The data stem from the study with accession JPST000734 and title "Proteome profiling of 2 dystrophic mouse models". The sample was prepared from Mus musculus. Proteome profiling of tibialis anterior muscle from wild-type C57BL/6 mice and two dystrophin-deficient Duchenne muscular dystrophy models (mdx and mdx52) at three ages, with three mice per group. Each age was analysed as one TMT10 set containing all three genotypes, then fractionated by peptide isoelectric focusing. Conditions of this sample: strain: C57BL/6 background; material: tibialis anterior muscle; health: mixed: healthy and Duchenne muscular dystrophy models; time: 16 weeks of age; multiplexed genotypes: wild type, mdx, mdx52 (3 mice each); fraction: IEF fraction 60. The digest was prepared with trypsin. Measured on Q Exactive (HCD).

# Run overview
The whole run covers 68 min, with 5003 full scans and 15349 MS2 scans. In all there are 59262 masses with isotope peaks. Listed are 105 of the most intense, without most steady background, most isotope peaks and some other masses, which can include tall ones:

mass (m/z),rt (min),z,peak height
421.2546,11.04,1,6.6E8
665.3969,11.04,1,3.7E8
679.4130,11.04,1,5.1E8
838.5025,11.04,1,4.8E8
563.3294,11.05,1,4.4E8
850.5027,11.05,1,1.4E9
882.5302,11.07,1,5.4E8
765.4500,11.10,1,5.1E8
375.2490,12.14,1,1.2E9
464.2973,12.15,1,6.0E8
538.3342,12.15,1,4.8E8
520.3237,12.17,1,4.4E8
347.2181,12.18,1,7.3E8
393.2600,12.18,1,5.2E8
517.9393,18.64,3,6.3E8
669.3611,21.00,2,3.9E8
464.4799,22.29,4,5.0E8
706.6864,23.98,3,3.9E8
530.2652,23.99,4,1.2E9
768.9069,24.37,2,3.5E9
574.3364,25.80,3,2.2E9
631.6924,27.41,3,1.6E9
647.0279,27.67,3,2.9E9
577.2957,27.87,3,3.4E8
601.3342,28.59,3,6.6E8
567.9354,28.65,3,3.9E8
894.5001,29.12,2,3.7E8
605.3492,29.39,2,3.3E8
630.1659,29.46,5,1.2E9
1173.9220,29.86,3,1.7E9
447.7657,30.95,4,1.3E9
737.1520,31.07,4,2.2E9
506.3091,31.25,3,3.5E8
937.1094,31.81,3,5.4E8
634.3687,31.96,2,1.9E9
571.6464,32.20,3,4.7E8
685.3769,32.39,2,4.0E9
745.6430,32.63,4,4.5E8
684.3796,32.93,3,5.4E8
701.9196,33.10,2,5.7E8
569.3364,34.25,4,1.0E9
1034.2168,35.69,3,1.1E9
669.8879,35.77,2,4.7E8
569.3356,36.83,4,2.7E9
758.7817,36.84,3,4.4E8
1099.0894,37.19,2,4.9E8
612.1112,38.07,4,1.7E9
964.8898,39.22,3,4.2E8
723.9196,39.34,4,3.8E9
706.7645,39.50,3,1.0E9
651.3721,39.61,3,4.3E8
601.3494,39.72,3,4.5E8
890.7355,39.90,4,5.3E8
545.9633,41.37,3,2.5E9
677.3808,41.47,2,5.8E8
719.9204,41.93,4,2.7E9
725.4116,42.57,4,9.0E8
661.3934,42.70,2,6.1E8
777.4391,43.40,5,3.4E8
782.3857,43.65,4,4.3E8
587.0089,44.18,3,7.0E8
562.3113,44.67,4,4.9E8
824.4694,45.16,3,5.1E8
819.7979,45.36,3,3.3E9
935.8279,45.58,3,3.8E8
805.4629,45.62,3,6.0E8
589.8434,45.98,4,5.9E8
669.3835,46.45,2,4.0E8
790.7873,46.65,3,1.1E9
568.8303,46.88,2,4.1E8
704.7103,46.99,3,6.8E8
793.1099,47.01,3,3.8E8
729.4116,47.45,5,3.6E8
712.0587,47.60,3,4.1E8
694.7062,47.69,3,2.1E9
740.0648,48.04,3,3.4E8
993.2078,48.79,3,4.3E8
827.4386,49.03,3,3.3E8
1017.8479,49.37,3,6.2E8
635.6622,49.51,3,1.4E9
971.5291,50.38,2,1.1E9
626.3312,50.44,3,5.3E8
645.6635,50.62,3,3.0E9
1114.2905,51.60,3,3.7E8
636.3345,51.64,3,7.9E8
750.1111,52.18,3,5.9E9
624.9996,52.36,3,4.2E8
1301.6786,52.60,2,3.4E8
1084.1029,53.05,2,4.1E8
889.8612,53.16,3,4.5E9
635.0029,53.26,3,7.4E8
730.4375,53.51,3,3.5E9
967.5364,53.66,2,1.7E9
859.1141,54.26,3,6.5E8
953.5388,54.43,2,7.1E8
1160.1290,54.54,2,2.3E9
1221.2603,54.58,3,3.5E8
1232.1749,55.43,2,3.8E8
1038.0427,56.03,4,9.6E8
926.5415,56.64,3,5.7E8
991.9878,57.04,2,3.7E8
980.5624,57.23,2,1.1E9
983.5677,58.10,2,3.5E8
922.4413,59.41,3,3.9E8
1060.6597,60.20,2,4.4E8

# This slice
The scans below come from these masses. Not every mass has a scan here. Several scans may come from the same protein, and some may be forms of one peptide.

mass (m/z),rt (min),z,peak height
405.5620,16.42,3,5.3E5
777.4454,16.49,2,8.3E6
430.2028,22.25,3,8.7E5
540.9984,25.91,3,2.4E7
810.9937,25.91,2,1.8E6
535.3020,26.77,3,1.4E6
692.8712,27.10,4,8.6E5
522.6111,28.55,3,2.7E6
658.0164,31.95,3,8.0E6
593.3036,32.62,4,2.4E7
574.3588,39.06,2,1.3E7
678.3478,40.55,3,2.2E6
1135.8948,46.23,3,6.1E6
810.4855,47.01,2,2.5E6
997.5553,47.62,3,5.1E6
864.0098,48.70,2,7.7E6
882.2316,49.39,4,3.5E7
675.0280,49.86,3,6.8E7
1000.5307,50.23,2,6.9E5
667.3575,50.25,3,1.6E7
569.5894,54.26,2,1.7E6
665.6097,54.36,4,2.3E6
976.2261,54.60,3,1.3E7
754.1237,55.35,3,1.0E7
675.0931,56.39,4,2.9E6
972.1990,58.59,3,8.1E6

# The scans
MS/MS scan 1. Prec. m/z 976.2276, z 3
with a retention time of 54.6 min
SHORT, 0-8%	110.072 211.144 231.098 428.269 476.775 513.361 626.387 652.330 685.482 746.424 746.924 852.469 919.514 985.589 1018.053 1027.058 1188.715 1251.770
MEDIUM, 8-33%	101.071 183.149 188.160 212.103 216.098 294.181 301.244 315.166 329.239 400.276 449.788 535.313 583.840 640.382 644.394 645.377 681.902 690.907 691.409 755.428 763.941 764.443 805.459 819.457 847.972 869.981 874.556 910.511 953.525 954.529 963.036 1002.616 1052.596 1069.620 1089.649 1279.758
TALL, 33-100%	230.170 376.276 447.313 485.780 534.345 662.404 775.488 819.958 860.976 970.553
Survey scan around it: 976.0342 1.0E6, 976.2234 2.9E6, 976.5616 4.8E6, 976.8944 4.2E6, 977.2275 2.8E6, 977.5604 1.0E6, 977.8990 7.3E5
Annotation: 101.071: imm(Q); 183.149: internal-PL-CO; 211.144: internal-PL; 216.098: internal-SQ; 230.170: intact tag; 231.098: internal-TE; 301.244: a1; 315.166: internal-VSQ; 329.239: b1; 376.276: y1; 400.276: b2; 428.269: b6^2; 447.313: y2; 476.775: b7-H2O^2; 485.780: b7^2; 513.361: b3; 534.345: y3; 535.313: b8^2; 583.840: b9^2; 640.382: b10^2; 644.394: y4-H2O; 662.404: y4; 681.902: b11-H2O^2; 690.907: b11^2; 691.409: b11^2+i; 746.424: b12-H2O^2; 746.924: b12-H2O^2+i; 755.428: b12^2; 775.488: y5; 819.457: b13^2; 819.958: b13^2+i; 860.976: b14-H2O^2; 869.981: b14^2; 874.556: y6; 910.511: b15-H2O^2; 919.514: b15^2; 953.525: b7-NH3; 963.036: b16^2; 970.553: b7; 985.589: y7-NH3; 1002.616: y7; 1018.053: b17-H2O^2; 1027.058: b17^2; 1052.596: b8-NH3; 1069.620: b8; 1089.649: y8; 1188.715: y9; 1251.770: a10; 1279.758: b10
Rank 1: [+229.1629]-VALRGEDVPLTEQTVSQVLQSAK[+229.1629]
Match probability: 0.99
Source protein: Coatomer subunit zeta-1 (Copz1, P61924)

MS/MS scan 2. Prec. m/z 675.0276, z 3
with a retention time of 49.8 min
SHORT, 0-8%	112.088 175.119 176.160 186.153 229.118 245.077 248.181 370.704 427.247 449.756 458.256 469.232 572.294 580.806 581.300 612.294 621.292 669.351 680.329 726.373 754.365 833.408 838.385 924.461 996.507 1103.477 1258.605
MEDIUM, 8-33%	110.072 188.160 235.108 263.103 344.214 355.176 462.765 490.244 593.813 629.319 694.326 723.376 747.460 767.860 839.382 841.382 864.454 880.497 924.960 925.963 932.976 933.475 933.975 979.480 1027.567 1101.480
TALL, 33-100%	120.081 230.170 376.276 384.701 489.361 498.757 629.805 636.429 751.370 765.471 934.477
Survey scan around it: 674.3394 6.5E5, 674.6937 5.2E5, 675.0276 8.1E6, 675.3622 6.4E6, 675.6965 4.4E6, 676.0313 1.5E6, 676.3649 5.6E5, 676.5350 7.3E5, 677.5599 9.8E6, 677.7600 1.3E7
Annotation: nothing assigned
Rank 1: unknown

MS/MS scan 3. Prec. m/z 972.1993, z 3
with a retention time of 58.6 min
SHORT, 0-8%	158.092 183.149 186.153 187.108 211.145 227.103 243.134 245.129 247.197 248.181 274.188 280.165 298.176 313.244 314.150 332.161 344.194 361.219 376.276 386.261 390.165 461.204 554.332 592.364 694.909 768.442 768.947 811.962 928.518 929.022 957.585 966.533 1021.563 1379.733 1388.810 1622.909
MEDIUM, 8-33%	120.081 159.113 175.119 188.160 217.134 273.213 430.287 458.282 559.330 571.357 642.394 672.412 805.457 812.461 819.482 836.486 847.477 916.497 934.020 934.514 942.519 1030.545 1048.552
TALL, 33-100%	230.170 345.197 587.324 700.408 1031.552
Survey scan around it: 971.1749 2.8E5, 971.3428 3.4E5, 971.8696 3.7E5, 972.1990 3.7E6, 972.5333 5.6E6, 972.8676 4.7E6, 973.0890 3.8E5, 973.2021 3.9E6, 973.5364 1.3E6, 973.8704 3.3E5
Annotation: 120.081: imm(F); 158.092: y1-NH3; 159.113: internal-SV-CO; 175.119: y1; 183.149: internal-PI-CO; 187.108: internal-SV; 211.145: internal-PI; 217.134: internal-PF-CO; 227.103: internal-PE; 230.170: intact tag; 243.134: internal-LE; 245.129: internal-PF; 274.188: y2; 280.165: internal-PIS-H2O; 298.176: internal-PIS; 314.150: internal-PFS-H2O; 332.161: internal-PFS; 344.194: y3-NH3; 345.197: b1; 361.219: y3; 390.165: internal-PEY; 430.287: a2; 458.282: b2; 461.204: internal-PEYA; 554.332: y5-NH3; 559.330: a3; 571.357: y5; 587.324: b3; 592.364: internal-SFK[+229.1629]; 642.394: y6; 672.412: a4; 694.909: y10^2; 700.408: b4; 768.442: y11^2; 768.947: y11^2+i; 805.457: y7; 811.962: y12^2; 812.461: y12^2+i; 819.482: a5; 836.486: internal-PFSFK[+229.1629]; 847.477: b5; 916.497: b6-H2O; 934.020: y14^2; 934.514: b6; 942.519: b12^2; 1030.545: b7-H2O; 1031.552: y9; 1048.552: b7; 1388.810: y10; 1622.909: y12
Rank 1: [+229.1629]-DLELFSNPFSFK[+229.1629]PEYAPISVR
Match probability: 0.99
Source protein: EPM2A-interacting protein 1 (Epm2aip1, Q8VEH5)

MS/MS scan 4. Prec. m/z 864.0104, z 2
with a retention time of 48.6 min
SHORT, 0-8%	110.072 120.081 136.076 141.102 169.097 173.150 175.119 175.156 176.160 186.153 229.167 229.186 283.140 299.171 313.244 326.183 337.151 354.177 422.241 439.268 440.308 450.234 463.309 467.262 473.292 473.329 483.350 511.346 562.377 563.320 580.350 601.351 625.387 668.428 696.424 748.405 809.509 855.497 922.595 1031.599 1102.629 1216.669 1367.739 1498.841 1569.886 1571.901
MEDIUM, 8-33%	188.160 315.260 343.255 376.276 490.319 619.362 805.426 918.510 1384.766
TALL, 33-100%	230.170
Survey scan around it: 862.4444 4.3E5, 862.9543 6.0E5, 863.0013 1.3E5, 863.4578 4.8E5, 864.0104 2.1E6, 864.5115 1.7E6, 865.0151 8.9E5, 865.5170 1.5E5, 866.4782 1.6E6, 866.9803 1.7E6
Annotation: 141.102: internal-PA-CO; 169.097: internal-PA; 230.170: intact tag; 283.140: internal-PAN; 299.171: internal-NAL; 315.260: a1; 343.255: b1; 354.177: internal-PANA; 376.276: y1; 440.308: b2; 467.262: internal-PANAL; 473.292: y2-NH3; 483.350: a3; 490.319: y2; 511.346: b3; 580.350: internal-PANALL; 601.351: y3-H2O; 619.362: y3; 625.387: b4; 668.428: a5; 696.424: b5; 748.405: y4; 805.426: y5; 809.509: b6; 855.497: precursor-NH3^2; 918.510: y6; 922.595: b7; 1031.599: y7; 1102.629: y8; 1216.669: y9; 1367.739: y11-NH3; 1384.766: y11
Rank 1: [+229.1629]-LPANALLGEENK[+229.1629]
Match probability: 0.99
Source protein: Long-chain specific acyl-CoA dehydrogenase, mitochondrial (Acadl, P51174)

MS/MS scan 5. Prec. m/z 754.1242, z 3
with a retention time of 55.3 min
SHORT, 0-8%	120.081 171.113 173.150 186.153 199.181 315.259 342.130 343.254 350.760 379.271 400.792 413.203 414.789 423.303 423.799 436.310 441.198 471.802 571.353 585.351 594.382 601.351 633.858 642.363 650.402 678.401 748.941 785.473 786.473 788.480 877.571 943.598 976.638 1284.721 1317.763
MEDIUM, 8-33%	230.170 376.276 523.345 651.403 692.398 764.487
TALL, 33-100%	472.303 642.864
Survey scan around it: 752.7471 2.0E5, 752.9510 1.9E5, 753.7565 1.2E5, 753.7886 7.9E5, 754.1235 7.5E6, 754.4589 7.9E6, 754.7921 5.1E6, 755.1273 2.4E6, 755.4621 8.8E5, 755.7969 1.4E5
Annotation: 120.081: imm(F); 171.113: internal-LG; 230.170: intact tag; 315.259: a1; 342.130: internal-DPE; 343.254: b1; 350.760: b2^2; 376.276: y1; 379.271: b3^2; 414.789: b4^2; 441.198: internal-PEDV; 472.303: b5^2; 523.345: y2; 585.351: b7^2; 594.382: y3; 601.351: internal-K[+229.1629]GAD; 633.858: b8-H2O^2; 642.864: b8^2; 651.403: y4; 692.398: b9^2; 748.941: b10^2; 764.487: y5; 877.571: y6; 943.598: b5; 976.638: y7; 1284.721: b8; 1317.763: y10
Rank 1: [+229.1629]-LK[+229.1629]GADPEDVILGAFK[+229.1629]
Match probability: 0.75

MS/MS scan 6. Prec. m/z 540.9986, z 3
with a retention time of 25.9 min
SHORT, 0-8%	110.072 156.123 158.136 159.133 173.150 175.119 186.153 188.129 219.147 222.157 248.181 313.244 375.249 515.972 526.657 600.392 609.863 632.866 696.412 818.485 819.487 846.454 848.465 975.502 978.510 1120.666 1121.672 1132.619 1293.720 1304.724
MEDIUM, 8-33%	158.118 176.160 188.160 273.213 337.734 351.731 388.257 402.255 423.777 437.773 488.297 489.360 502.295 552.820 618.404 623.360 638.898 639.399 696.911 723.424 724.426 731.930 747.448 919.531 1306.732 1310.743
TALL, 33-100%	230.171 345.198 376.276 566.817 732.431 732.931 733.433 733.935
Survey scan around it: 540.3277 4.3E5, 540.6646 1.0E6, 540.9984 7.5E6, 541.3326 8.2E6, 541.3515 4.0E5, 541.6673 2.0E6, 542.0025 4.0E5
Annotation: 230.171: intact tag; 345.198: b1; 351.731: b2^2; 376.276: y1; 402.255: b3^2; 437.773: b4^2; 489.360: y2; 502.295: b5^2; 566.817: b6^2; 600.392: y3-H2O; 618.404: y3; 623.360: b7^2; 638.898: y7^2; 639.399: y7^2+i; 747.448: y4; 818.485: y5; 919.531: y6; 1132.619: b6
Rank 1: [+229.1629]-DK[+229.1629]TAEEIK[+229.1629]
Match probability: 0.99
Source protein: ATP synthase mitochondrial F1 complex assembly factor 1 (Atpaf1, Q811I0)

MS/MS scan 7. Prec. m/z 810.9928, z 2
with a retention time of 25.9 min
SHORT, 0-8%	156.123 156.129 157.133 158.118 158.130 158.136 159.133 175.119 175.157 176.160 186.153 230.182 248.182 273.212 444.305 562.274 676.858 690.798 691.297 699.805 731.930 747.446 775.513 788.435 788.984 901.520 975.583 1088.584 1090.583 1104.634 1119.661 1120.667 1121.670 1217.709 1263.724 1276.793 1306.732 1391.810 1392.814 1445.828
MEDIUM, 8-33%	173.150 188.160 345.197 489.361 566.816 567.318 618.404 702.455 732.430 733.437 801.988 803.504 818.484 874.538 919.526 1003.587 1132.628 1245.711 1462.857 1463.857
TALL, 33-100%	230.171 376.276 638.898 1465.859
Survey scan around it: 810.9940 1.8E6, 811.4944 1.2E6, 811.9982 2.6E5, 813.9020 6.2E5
Same neutral mass as scan 6, in a different charge state and at about the same time. Recurring here: that scan's b6^2, y1, y2, y3, y4, y5, y6 and y7^2.
Annotation: 230.171: intact tag; 345.197: b1; 376.276: y1; 489.361: y2; 566.816: b6^2; 567.318: b6^2+i; 618.404: y3; 638.898: y7^2; 702.455: b2; 747.446: y4; 775.513: a3; 801.988: precursor-H2O^2; 803.504: b3; 818.484: y5; 874.538: b4; 901.520: y6-H2O; 919.526: y6; 975.583: a5; 1003.587: b5; 1104.634: a6; 1132.628: b6; 1217.709: a7; 1245.711: b7; 1276.793: y7
Rank 1: [+229.1629]-DK[+229.1629]TAEEIK[+229.1629]
Match probability: 0.99
Source protein: ATP synthase mitochondrial F1 complex assembly factor 1 (Atpaf1, Q811I0)

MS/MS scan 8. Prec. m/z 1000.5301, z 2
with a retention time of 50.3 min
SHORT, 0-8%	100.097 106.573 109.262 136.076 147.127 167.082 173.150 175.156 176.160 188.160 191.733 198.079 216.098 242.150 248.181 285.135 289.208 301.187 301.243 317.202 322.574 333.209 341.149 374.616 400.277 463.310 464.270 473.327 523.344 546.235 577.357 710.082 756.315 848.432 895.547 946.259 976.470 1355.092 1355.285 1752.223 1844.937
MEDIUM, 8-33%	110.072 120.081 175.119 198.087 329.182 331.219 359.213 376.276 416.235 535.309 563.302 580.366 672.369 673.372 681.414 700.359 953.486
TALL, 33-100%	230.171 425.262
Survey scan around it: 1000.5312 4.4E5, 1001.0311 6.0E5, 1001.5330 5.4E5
Annotation: 110.072: imm(H); 120.081: imm(F); 230.171: intact tag; 331.219: a1; 359.213: b1; 376.276: y1; 416.235: b2; 523.344: y2; 535.309: a3; 563.302: b3; 580.366: y3; 672.369: a4; 681.414: y4; 700.359: b4; 895.547: y6; 976.470: b6
Rank 1: [+229.1629]-EGFHFEETLTGFK[+229.1629]
Match probability: 0.99
Source protein: Phosphopentomutase (Pgm2, Q7TSV4)

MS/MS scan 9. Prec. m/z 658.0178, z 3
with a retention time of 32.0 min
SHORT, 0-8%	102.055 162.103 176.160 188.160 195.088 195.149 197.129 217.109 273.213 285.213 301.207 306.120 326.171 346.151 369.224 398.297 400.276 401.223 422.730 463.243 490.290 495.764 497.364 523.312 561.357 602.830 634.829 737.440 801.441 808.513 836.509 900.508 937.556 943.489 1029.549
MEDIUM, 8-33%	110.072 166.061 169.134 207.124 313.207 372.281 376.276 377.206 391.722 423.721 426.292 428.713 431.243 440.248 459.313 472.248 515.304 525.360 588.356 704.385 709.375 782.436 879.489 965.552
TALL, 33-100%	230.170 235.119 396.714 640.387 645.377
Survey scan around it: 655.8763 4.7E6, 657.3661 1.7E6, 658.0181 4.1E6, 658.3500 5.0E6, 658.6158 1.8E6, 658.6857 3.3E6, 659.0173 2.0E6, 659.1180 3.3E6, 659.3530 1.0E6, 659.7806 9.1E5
Annotation: 102.055: imm(E); 110.072: imm(H); 230.170: intact tag; 326.171: internal-PVE; 376.276: y1; 377.206: b1; 391.722: y5-CH4SO^2; 423.721: y5^2; 426.292: b2-CH4SO; 440.248: y6-CH4SO^2; 459.313: y2-CH4SO; 463.243: y6-H2O^2; 472.248: y6^2; 490.290: b2; 523.312: y2; 525.360: b3-CH4SO; 588.356: y3-CH4SO; 602.830: y9-CH4SO^2; 634.829: y9^2; 640.387: b4-CH4SO; 645.377: y4-CH4SO; 704.385: b4; 709.375: y4; 737.440: b5-CH4SO; 782.436: y5-CH4SO; 801.441: b5; 836.509: b6-CH4SO; 879.489: y6-CH4SO; 900.508: b6; 943.489: y6; 965.552: b7-CH4SO; 1029.549: b7
Rank 1: [+229.1629]-M[+15.9949]IVDPVEPHGEM[+15.9949]K[+229.1629]
Match probability: 0.99
Source protein: Transcription intermediary factor 1-beta (Trim28, Q62318)

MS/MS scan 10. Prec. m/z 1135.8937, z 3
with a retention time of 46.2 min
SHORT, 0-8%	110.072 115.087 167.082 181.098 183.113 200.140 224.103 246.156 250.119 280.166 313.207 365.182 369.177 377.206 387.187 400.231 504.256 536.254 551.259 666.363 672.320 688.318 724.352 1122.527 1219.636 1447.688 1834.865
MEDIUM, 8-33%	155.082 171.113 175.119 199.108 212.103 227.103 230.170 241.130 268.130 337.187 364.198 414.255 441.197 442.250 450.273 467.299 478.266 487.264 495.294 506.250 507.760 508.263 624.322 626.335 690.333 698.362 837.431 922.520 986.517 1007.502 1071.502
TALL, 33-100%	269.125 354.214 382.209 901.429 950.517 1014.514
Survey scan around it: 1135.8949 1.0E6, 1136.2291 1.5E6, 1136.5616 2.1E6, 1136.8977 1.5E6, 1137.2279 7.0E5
Annotation: 110.072: imm(H); 175.119: y1; 224.103: y4-NH3^2; 230.170: intact tag; 246.156: y2; 269.125: internal-PGN; 369.177: internal-VDGP; 377.206: b1; 382.209: internal-NIPG; 387.187: internal-PTST; 400.231: y4-CH4SO; 441.197: internal-PEVD; 442.250: b2-CH4SO; 487.264: y5-CH4SO; 495.294: internal-PGNIL; 504.256: y10-CH4SO^2; 506.250: b2; 536.254: y10^2; 551.259: y5; 624.322: y6-CH4SO; 626.335: b4-CH4SO; 672.320: b4-H2O; 688.318: y6; 690.333: b4; 837.431: b6-CH4SO; 901.429: b6; 950.517: b7-CH4SO; 986.517: a7; 1007.502: y10-CH4SO; 1014.514: b7; 1071.502: y10; 1122.527: y11-CH4SO; 1447.688: y14-CH4SO
Rank 1: [+229.1629]-M[+15.9949]EPSPNIPGNILPTSTPEVDGPTQHSM[+15.9949]AAR
Match probability: 0.90
Source protein: Transforming, acidic coiled-coil containing protein 2 (Tacc2, E9Q8T1)

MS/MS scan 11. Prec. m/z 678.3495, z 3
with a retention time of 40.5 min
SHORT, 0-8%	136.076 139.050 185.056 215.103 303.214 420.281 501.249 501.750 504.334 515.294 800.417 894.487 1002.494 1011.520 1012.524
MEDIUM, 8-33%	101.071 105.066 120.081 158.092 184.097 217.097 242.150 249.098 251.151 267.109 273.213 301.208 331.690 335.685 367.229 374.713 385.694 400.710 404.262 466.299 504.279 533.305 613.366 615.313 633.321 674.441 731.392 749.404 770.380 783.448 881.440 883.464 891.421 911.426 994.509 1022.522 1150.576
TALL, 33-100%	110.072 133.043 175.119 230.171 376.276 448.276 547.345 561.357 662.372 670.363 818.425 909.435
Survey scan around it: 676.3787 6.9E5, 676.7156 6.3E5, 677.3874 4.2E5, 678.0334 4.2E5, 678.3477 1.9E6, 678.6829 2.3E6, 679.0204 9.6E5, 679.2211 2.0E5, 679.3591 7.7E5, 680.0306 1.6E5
Annotation: 101.071: imm(Q); 110.072: imm(H); 120.081: imm(F); 133.043: imm(C(cam)); 158.092: y1-NH3; 175.119: y1; 215.103: internal-VD; 230.171: intact tag; 242.150: internal-LQ; 249.098: internal-HE-H2O; 251.151: internal-LH; 267.109: internal-HE; 273.213: a1; 301.208: b1; 385.694: y5^2; 420.281: a2; 448.276: b2; 504.279: y3; 547.345: b3; 615.313: y4-H2O; 633.321: y4; 662.372: b4; 731.392: b5-H2O; 749.404: b5; 770.380: y5; 881.440: a6; 883.464: y6; 891.421: b6-H2O; 909.435: b6; 1011.520: y7; 1012.524: y7+i; 1022.522: b7; 1150.576: b8
Rank 1: [+229.1629]-AFVDSC[+57.0215]LQLHETK[+100.0160]R
Match probability: 0.50
Source protein: Long-chain specific acyl-CoA dehydrogenase, mitochondrial (Acadl, P51174), if the peptide is right

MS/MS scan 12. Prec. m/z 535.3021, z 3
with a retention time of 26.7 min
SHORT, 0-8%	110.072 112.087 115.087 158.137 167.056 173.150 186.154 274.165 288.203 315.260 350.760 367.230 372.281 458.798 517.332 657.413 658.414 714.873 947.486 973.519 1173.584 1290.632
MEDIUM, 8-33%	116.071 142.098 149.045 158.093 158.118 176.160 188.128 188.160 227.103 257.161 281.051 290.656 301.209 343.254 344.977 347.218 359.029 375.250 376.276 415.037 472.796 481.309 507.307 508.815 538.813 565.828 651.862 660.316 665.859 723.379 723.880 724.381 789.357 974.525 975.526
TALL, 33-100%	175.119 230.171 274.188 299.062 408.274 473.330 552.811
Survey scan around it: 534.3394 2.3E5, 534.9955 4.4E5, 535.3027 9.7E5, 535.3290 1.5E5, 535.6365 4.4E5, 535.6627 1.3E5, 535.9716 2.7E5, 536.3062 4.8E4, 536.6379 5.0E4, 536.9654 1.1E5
Annotation: 112.087: imm(R-NH3); 158.093: y1-NH3; 175.119: y1; 230.171: intact tag; 257.161: y2-NH3; 274.188: y2; 315.260: a1; 343.254: b1; 350.760: b2^2; 408.274: b3^2; 472.796: b4^2; 552.811: b5^2; 660.316: y5; 665.859: b7^2; 789.357: y6
Rank 1: [+229.1629]-LK[+229.1629]DEC[+57.0215]PEVR
Match probability: 0.99
Source protein: Serine/threonine-protein phosphatase 2A 65 kDa regulatory subunit A alpha isoform (Ppp2r1a, Q76MZ3) (or a close relative)

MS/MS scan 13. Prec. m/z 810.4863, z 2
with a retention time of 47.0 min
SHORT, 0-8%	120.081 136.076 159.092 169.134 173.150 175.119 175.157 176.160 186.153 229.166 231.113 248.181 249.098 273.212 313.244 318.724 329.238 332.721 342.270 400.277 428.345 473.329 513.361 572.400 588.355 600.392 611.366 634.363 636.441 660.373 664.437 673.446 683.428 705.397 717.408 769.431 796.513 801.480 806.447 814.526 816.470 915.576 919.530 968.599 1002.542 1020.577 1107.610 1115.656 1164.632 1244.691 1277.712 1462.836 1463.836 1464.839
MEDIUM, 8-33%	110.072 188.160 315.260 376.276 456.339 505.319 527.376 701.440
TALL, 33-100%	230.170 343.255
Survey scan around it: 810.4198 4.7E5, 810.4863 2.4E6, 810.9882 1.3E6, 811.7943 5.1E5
Annotation: 230.170: intact tag; 315.260: a1; 343.255: b1; 376.276: y1; 428.345: a2; 456.339: b2; 505.319: y2; 513.361: b3; 572.400: a4; 600.392: b4; 634.363: y3; 673.446: a5; 683.428: b5-H2O; 701.440: b5; 705.397: y4; 796.513: b6-H2O; 801.480: precursor-H2O^2; 806.447: y5; 814.526: b6; 915.576: b7; 919.530: y6; 968.599: b8-H2O; 1020.577: y7; 1107.610: y8; 1115.656: b9; 1164.632: y9; 1244.691: b10; 1277.712: y10
Rank 1: [+229.1629]-LLGSTLTAEEK[+229.1629]
Match probability: 0.99
Source protein: Actin-related protein 5 (Actr5, Q80US4)

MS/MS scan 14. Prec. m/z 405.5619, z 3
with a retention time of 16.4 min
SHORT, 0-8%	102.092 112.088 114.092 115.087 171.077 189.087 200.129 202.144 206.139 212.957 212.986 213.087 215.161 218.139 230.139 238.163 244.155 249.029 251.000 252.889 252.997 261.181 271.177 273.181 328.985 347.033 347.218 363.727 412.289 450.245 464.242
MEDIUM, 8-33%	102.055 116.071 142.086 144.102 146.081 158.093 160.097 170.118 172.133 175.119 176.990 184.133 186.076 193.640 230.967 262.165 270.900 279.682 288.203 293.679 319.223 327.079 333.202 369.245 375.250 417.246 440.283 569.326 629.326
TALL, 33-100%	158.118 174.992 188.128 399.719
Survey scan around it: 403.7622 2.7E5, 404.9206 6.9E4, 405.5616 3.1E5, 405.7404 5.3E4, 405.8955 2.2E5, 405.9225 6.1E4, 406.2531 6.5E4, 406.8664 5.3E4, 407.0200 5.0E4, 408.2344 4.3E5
Annotation: 102.055: imm(E); 112.088: imm(R-NH3); 158.093: y1-NH3; 175.119: y1; 193.640: b1^2; 271.177: y2-NH3; 288.203: y2; 293.679: b3^2; 333.202: b4-H2O^2; 399.719: b5^2; 417.246: y3; 440.283: b2-NH3; 464.242: b6^2; 569.326: b3-NH3; 629.326: y5
Rank 1: [+229.1629]-RAEPDELR
Match probability: 0.99
Source protein: C2 domain-containing protein 2 (C2cd2, E9Q3C1)

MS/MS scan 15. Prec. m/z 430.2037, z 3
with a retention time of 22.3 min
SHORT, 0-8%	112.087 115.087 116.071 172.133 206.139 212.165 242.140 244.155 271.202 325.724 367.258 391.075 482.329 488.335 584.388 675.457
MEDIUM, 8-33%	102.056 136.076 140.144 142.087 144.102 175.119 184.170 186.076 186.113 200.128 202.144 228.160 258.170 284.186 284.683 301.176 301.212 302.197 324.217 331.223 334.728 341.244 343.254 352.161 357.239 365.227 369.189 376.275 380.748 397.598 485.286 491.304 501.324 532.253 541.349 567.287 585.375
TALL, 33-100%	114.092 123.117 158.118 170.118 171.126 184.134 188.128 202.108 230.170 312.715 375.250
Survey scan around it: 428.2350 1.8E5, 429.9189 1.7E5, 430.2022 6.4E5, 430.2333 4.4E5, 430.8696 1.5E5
Annotation: nothing assigned
Rank 1: unknown

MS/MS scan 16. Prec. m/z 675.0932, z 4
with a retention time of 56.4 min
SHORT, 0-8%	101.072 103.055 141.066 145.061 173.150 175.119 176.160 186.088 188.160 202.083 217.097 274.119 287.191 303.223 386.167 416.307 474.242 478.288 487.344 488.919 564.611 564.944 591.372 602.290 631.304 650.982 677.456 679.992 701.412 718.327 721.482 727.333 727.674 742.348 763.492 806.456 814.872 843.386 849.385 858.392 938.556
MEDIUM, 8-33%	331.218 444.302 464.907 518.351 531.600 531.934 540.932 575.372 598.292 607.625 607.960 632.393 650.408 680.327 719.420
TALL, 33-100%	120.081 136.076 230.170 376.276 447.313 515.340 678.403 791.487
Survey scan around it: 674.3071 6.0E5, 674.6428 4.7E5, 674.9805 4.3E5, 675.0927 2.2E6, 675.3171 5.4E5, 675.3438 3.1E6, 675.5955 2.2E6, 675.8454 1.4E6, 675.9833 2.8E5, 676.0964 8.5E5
Annotation: 101.072: imm(Q); 120.081: imm(F); 136.076: imm(Y); 145.061: internal-SG; 186.088: internal-GGA; 202.083: internal-SGG; 230.170: intact tag; 303.223: a1; 331.218: b1; 376.276: y1; 416.307: a2; 444.302: b2; 447.313: y2; 487.344: a3; 515.340: b3; 518.351: y3; 575.372: y4; 632.393: y5; 650.408: a4; 678.403: b4; 701.412: y6-H2O; 719.420: y6; 763.492: a5; 791.487: b5; 806.456: y7; 938.556: b6
Rank 1: [+229.1629]-TLAYLFSGAQTAEAEASSGGAAK[+229.1629] + a calcium ion in place of two protons (+37.947 Da) (site open)
Match probability: 0.90
Source protein: Myosin-2 (Myh2, G3UW82)

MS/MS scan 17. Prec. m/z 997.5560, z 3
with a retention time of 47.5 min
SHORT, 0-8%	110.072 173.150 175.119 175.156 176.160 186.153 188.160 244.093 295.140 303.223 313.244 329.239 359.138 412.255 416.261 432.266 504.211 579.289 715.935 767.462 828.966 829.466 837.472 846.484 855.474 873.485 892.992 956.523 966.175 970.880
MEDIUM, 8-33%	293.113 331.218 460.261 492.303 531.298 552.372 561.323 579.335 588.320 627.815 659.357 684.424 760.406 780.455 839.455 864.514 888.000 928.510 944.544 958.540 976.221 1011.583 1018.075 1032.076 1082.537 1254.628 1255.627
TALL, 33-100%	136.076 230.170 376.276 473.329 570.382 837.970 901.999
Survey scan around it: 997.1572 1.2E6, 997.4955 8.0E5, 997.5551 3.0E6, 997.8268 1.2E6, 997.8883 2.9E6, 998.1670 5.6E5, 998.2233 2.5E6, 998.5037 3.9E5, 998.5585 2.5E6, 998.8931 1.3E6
Annotation: 230.170: intact tag; 244.093: internal-DQ; 303.223: a1; 331.218: b1; 359.138: internal-PM[+15.9949]N; 376.276: y1; 432.266: a2; 460.261: b2; 473.329: y2; 531.298: b3; 552.372: y3-H2O; 570.382: y3; 588.320: b4; 659.357: b5; 684.424: y4; 715.935: b10^2; 760.406: b6; 767.462: y5-CH4SO; 780.455: b11^2; 828.966: b12-H2O^2; 829.466: b12-H2O^2+i; 837.970: b12^2; 855.474: b7-H2O; 864.514: y6-CH4SO; 873.485: b7; 892.992: b13-H2O^2; 901.999: b13^2; 928.510: y6; 956.523: b8-H2O; 958.540: b14^2; 976.221: precursor-CH4SO^3; 1011.583: y7-CH4SO; 1032.076: b15^2
Rank 1: [+229.1629]-TEAGATLTVK[+229.1629]EDQIFPM[+15.9949]NPPK[+229.1629]
Match probability: 0.99
Source protein: Myosin-2 (Myh2, G3UW82)

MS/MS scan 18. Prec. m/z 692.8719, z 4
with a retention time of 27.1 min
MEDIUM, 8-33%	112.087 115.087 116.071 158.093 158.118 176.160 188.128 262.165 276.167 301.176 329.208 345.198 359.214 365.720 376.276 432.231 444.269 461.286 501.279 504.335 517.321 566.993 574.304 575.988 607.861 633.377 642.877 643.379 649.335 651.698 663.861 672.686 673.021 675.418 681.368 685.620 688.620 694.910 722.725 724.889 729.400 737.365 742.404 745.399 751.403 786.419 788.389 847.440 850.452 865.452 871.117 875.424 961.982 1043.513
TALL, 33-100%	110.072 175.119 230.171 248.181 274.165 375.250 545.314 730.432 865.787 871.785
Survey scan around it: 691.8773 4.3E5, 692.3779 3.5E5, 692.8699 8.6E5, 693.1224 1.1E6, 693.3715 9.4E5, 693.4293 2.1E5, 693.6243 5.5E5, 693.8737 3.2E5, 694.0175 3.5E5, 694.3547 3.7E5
Annotation: 112.087: imm(R-NH3); 158.093: y1-NH3; 175.119: y1; 230.171: intact tag; 345.198: b1; 432.231: b2; 517.321: a3; 545.314: b3; 575.988: b12^3; 649.335: b10^2; 688.620: precursor-NH3^4; 729.400: b5; 751.403: b18^3; 786.419: b6; 788.389: y7; 865.452: y14^2; 875.424: y8; 1043.513: y10
Rank 1: [+229.1629]-DSLPSGPREEAK[+229.1629]PASPSSVQDR
Match probability: 0.99
Source protein: Transport and Golgi organization protein 1 homolog (Mia3, Q8BI84)

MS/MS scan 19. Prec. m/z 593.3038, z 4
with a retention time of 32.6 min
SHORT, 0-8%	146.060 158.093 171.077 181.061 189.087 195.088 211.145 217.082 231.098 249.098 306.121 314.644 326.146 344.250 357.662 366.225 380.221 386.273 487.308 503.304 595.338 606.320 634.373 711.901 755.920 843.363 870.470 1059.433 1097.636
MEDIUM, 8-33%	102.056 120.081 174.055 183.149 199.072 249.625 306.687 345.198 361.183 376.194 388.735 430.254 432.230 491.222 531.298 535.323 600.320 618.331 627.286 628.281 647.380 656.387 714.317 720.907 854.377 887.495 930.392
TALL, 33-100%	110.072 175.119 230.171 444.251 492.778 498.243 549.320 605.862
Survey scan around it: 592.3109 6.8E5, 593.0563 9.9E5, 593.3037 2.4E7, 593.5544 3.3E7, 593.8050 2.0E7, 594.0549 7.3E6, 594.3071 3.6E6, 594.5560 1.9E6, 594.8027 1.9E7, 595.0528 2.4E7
Annotation: 102.056: imm(E); 110.072: imm(H); 120.081: imm(F); 158.093: y1-NH3; 175.119: y1; 183.149: internal-PL-CO; 189.087: internal-ES-CO; 195.088: internal-HG; 199.072: internal-ES-H2O; 211.145: internal-PL; 217.082: internal-ES; 230.171: intact tag; 231.098: internal-TE; 249.625: y4^2; 306.687: b3^2; 357.662: y6^2; 361.183: y3; 380.221: b4^2; 386.273: b1; 444.251: b5^2; 492.778: b6^2; 498.243: y4; 549.320: b7^2; 595.338: b3-NH3; 605.862: b8^2; 627.286: y5; 628.281: y11-H2O^2; 647.380: b9-H2O^2; 656.387: b9^2; 711.901: b10-H2O^2; 714.317: y6; 720.907: b10^2; 843.363: y7; 870.470: b5-NH3; 887.495: b5; 930.392: y8; 1059.433: y9; 1097.636: b7
Rank 1: [+229.1629]-RPEFQPLLTESESEHGER
Match probability: 0.99
Source protein: EPM2A-interacting protein 1 (Epm2aip1, Q8VEH5)

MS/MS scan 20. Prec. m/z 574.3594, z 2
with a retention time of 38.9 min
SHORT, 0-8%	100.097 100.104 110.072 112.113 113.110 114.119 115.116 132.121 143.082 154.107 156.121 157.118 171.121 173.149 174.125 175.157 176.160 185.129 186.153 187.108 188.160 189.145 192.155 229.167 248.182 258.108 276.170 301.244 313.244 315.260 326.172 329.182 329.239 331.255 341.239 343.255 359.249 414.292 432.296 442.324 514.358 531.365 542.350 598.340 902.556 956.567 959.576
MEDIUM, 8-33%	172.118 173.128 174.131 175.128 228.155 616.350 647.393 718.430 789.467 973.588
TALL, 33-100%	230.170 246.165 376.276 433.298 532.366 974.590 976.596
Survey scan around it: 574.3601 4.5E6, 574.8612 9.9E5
Annotation: 230.170: intact tag; 301.244: a1; 329.239: b1; 359.249: y1-NH3; 376.276: y1; 433.298: y2; 514.358: y3-H2O; 532.366: y3; 598.340: b4-H2O; 616.350: b4; 647.393: y4; 718.430: y5
Rank 1: [+229.1629]-VTADVGK[+229.1629]
Match probability: 0.99
Source protein: Dihydropteridine reductase (Qdpr, Q8BVI4)

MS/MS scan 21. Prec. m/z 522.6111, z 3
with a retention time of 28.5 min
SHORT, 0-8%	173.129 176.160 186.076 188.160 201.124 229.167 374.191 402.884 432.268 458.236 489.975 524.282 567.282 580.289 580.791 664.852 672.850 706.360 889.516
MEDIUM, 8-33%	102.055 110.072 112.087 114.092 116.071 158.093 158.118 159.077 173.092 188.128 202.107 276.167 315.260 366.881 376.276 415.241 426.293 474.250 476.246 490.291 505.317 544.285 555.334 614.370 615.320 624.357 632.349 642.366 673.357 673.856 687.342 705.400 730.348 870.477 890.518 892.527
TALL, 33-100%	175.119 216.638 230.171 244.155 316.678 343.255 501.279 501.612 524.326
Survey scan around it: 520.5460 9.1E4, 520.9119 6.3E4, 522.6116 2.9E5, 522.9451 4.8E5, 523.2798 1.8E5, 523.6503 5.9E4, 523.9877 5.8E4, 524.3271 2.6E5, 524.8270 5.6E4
Annotation: 102.055: imm(E); 112.087: imm(R-NH3); 158.093: y1-NH3; 175.119: y1; 216.638: y3^2; 230.171: intact tag; 315.260: a1; 316.678: y5^2; 343.255: b1; 374.191: y6^2; 415.241: y3-NH3; 426.293: b2-CH4SO; 432.268: y3; 458.236: internal-AETR; 474.250: y8^2; 490.291: b2; 501.279: precursor-CH4SO^3; 544.285: y4-NH3; 555.334: b3-CH4SO; 615.320: y5-NH3; 632.349: y5; 642.366: b4-CH4SO; 706.360: b4; 730.348: y6-NH3; 870.477: b6-CH4SO
Rank 1: [+229.1629]-LM[+15.9949]ESLDAETRR
Match probability: 0.99
Source protein: Mitochondrial intermediate peptidase (Mipep, A6H611)

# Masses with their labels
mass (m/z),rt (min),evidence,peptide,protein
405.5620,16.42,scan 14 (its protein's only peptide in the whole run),[+229.1629]-RAEPDELR,C2cd2 (rests on one peptide)
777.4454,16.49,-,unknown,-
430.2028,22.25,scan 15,unknown,-
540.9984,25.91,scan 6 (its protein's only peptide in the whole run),[+229.1629]-DK[+229.1629]TAEEIK[+229.1629],Atpaf1 (rests on one peptide)
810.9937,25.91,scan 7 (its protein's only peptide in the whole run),[+229.1629]-DK[+229.1629]TAEEIK[+229.1629],Atpaf1 (rests on one peptide)
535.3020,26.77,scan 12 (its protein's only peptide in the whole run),[+229.1629]-LK[+229.1629]DEC[+57.0215]PEVR,Ppp2r1a (or a close relative) (rests on one peptide)
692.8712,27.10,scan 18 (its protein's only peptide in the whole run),[+229.1629]-DSLPSGPREEAK[+229.1629]PASPSSVQDR,Mia3 (rests on one peptide)
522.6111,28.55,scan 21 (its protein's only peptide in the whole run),[+229.1629]-LM[+15.9949]ESLDAETRR,Mipep (rests on one peptide)
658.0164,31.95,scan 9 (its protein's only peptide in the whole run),[+229.1629]-M[+15.9949]IVDPVEPHGEM[+15.9949]K[+229.1629],Trim28 (rests on one peptide)
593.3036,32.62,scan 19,[+229.1629]-RPEFQPLLTESESEHGER,Epm2aip1
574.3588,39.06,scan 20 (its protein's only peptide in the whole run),[+229.1629]-VTADVGK[+229.1629],Qdpr (rests on one peptide)
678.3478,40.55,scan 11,[+229.1629]-AFVDSC[+57.0215]LQLHETK[+100.0160]R (only a guess),"Acadl, if the peptide is right"
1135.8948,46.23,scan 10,[+229.1629]-M[+15.9949]EPSPNIPGNILPTSTPEVDGPTQHSM[+15.9949]AAR,Tacc2
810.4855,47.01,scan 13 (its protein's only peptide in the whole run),[+229.1629]-LLGSTLTAEEK[+229.1629],Actr5 (rests on one peptide)
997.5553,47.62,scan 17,[+229.1629]-TEAGATLTVK[+229.1629]EDQIFPM[+15.9949]NPPK[+229.1629],Myh2
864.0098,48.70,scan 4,[+229.1629]-LPANALLGEENK[+229.1629],Acadl
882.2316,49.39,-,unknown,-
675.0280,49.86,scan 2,unknown,-
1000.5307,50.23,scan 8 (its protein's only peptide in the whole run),[+229.1629]-EGFHFEETLTGFK[+229.1629],Pgm2 (rests on one peptide)
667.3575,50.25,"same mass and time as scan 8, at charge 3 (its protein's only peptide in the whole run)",[+229.1629]-EGFHFEETLTGFK[+229.1629],Pgm2 (rests on one peptide)
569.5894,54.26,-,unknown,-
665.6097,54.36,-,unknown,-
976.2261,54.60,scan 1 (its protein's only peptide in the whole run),[+229.1629]-VALRGEDVPLTEQTVSQVLQSAK[+229.1629],Copz1 (rests on one peptide)
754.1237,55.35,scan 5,[+229.1629]-LK[+229.1629]GADPEDVILGAFK[+229.1629] (uncertain),-
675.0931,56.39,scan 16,"[+229.1629]-TLAYLFSGAQTAEAEASSGGAAK[+229.1629] and a calcium ion in place of two protons (+37.947 Da), position not fixed by the fragments",Myh2
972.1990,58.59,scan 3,[+229.1629]-DLELFSNPFSFK[+229.1629]PEYAPISVR,Epm2aip1

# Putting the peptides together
- Scans 3 and 19: 2 peptides of EPM2A-interacting protein 1 (Epm2aip1, Q8VEH5). These scans cover residues 316-333 and 485-505 of its 606 residues.
- Scans 16 and 17: 2 peptides of Myosin-2 (Myh2, G3UW82). These scans cover residues 64-84 and 619-641 of its 1942 residues.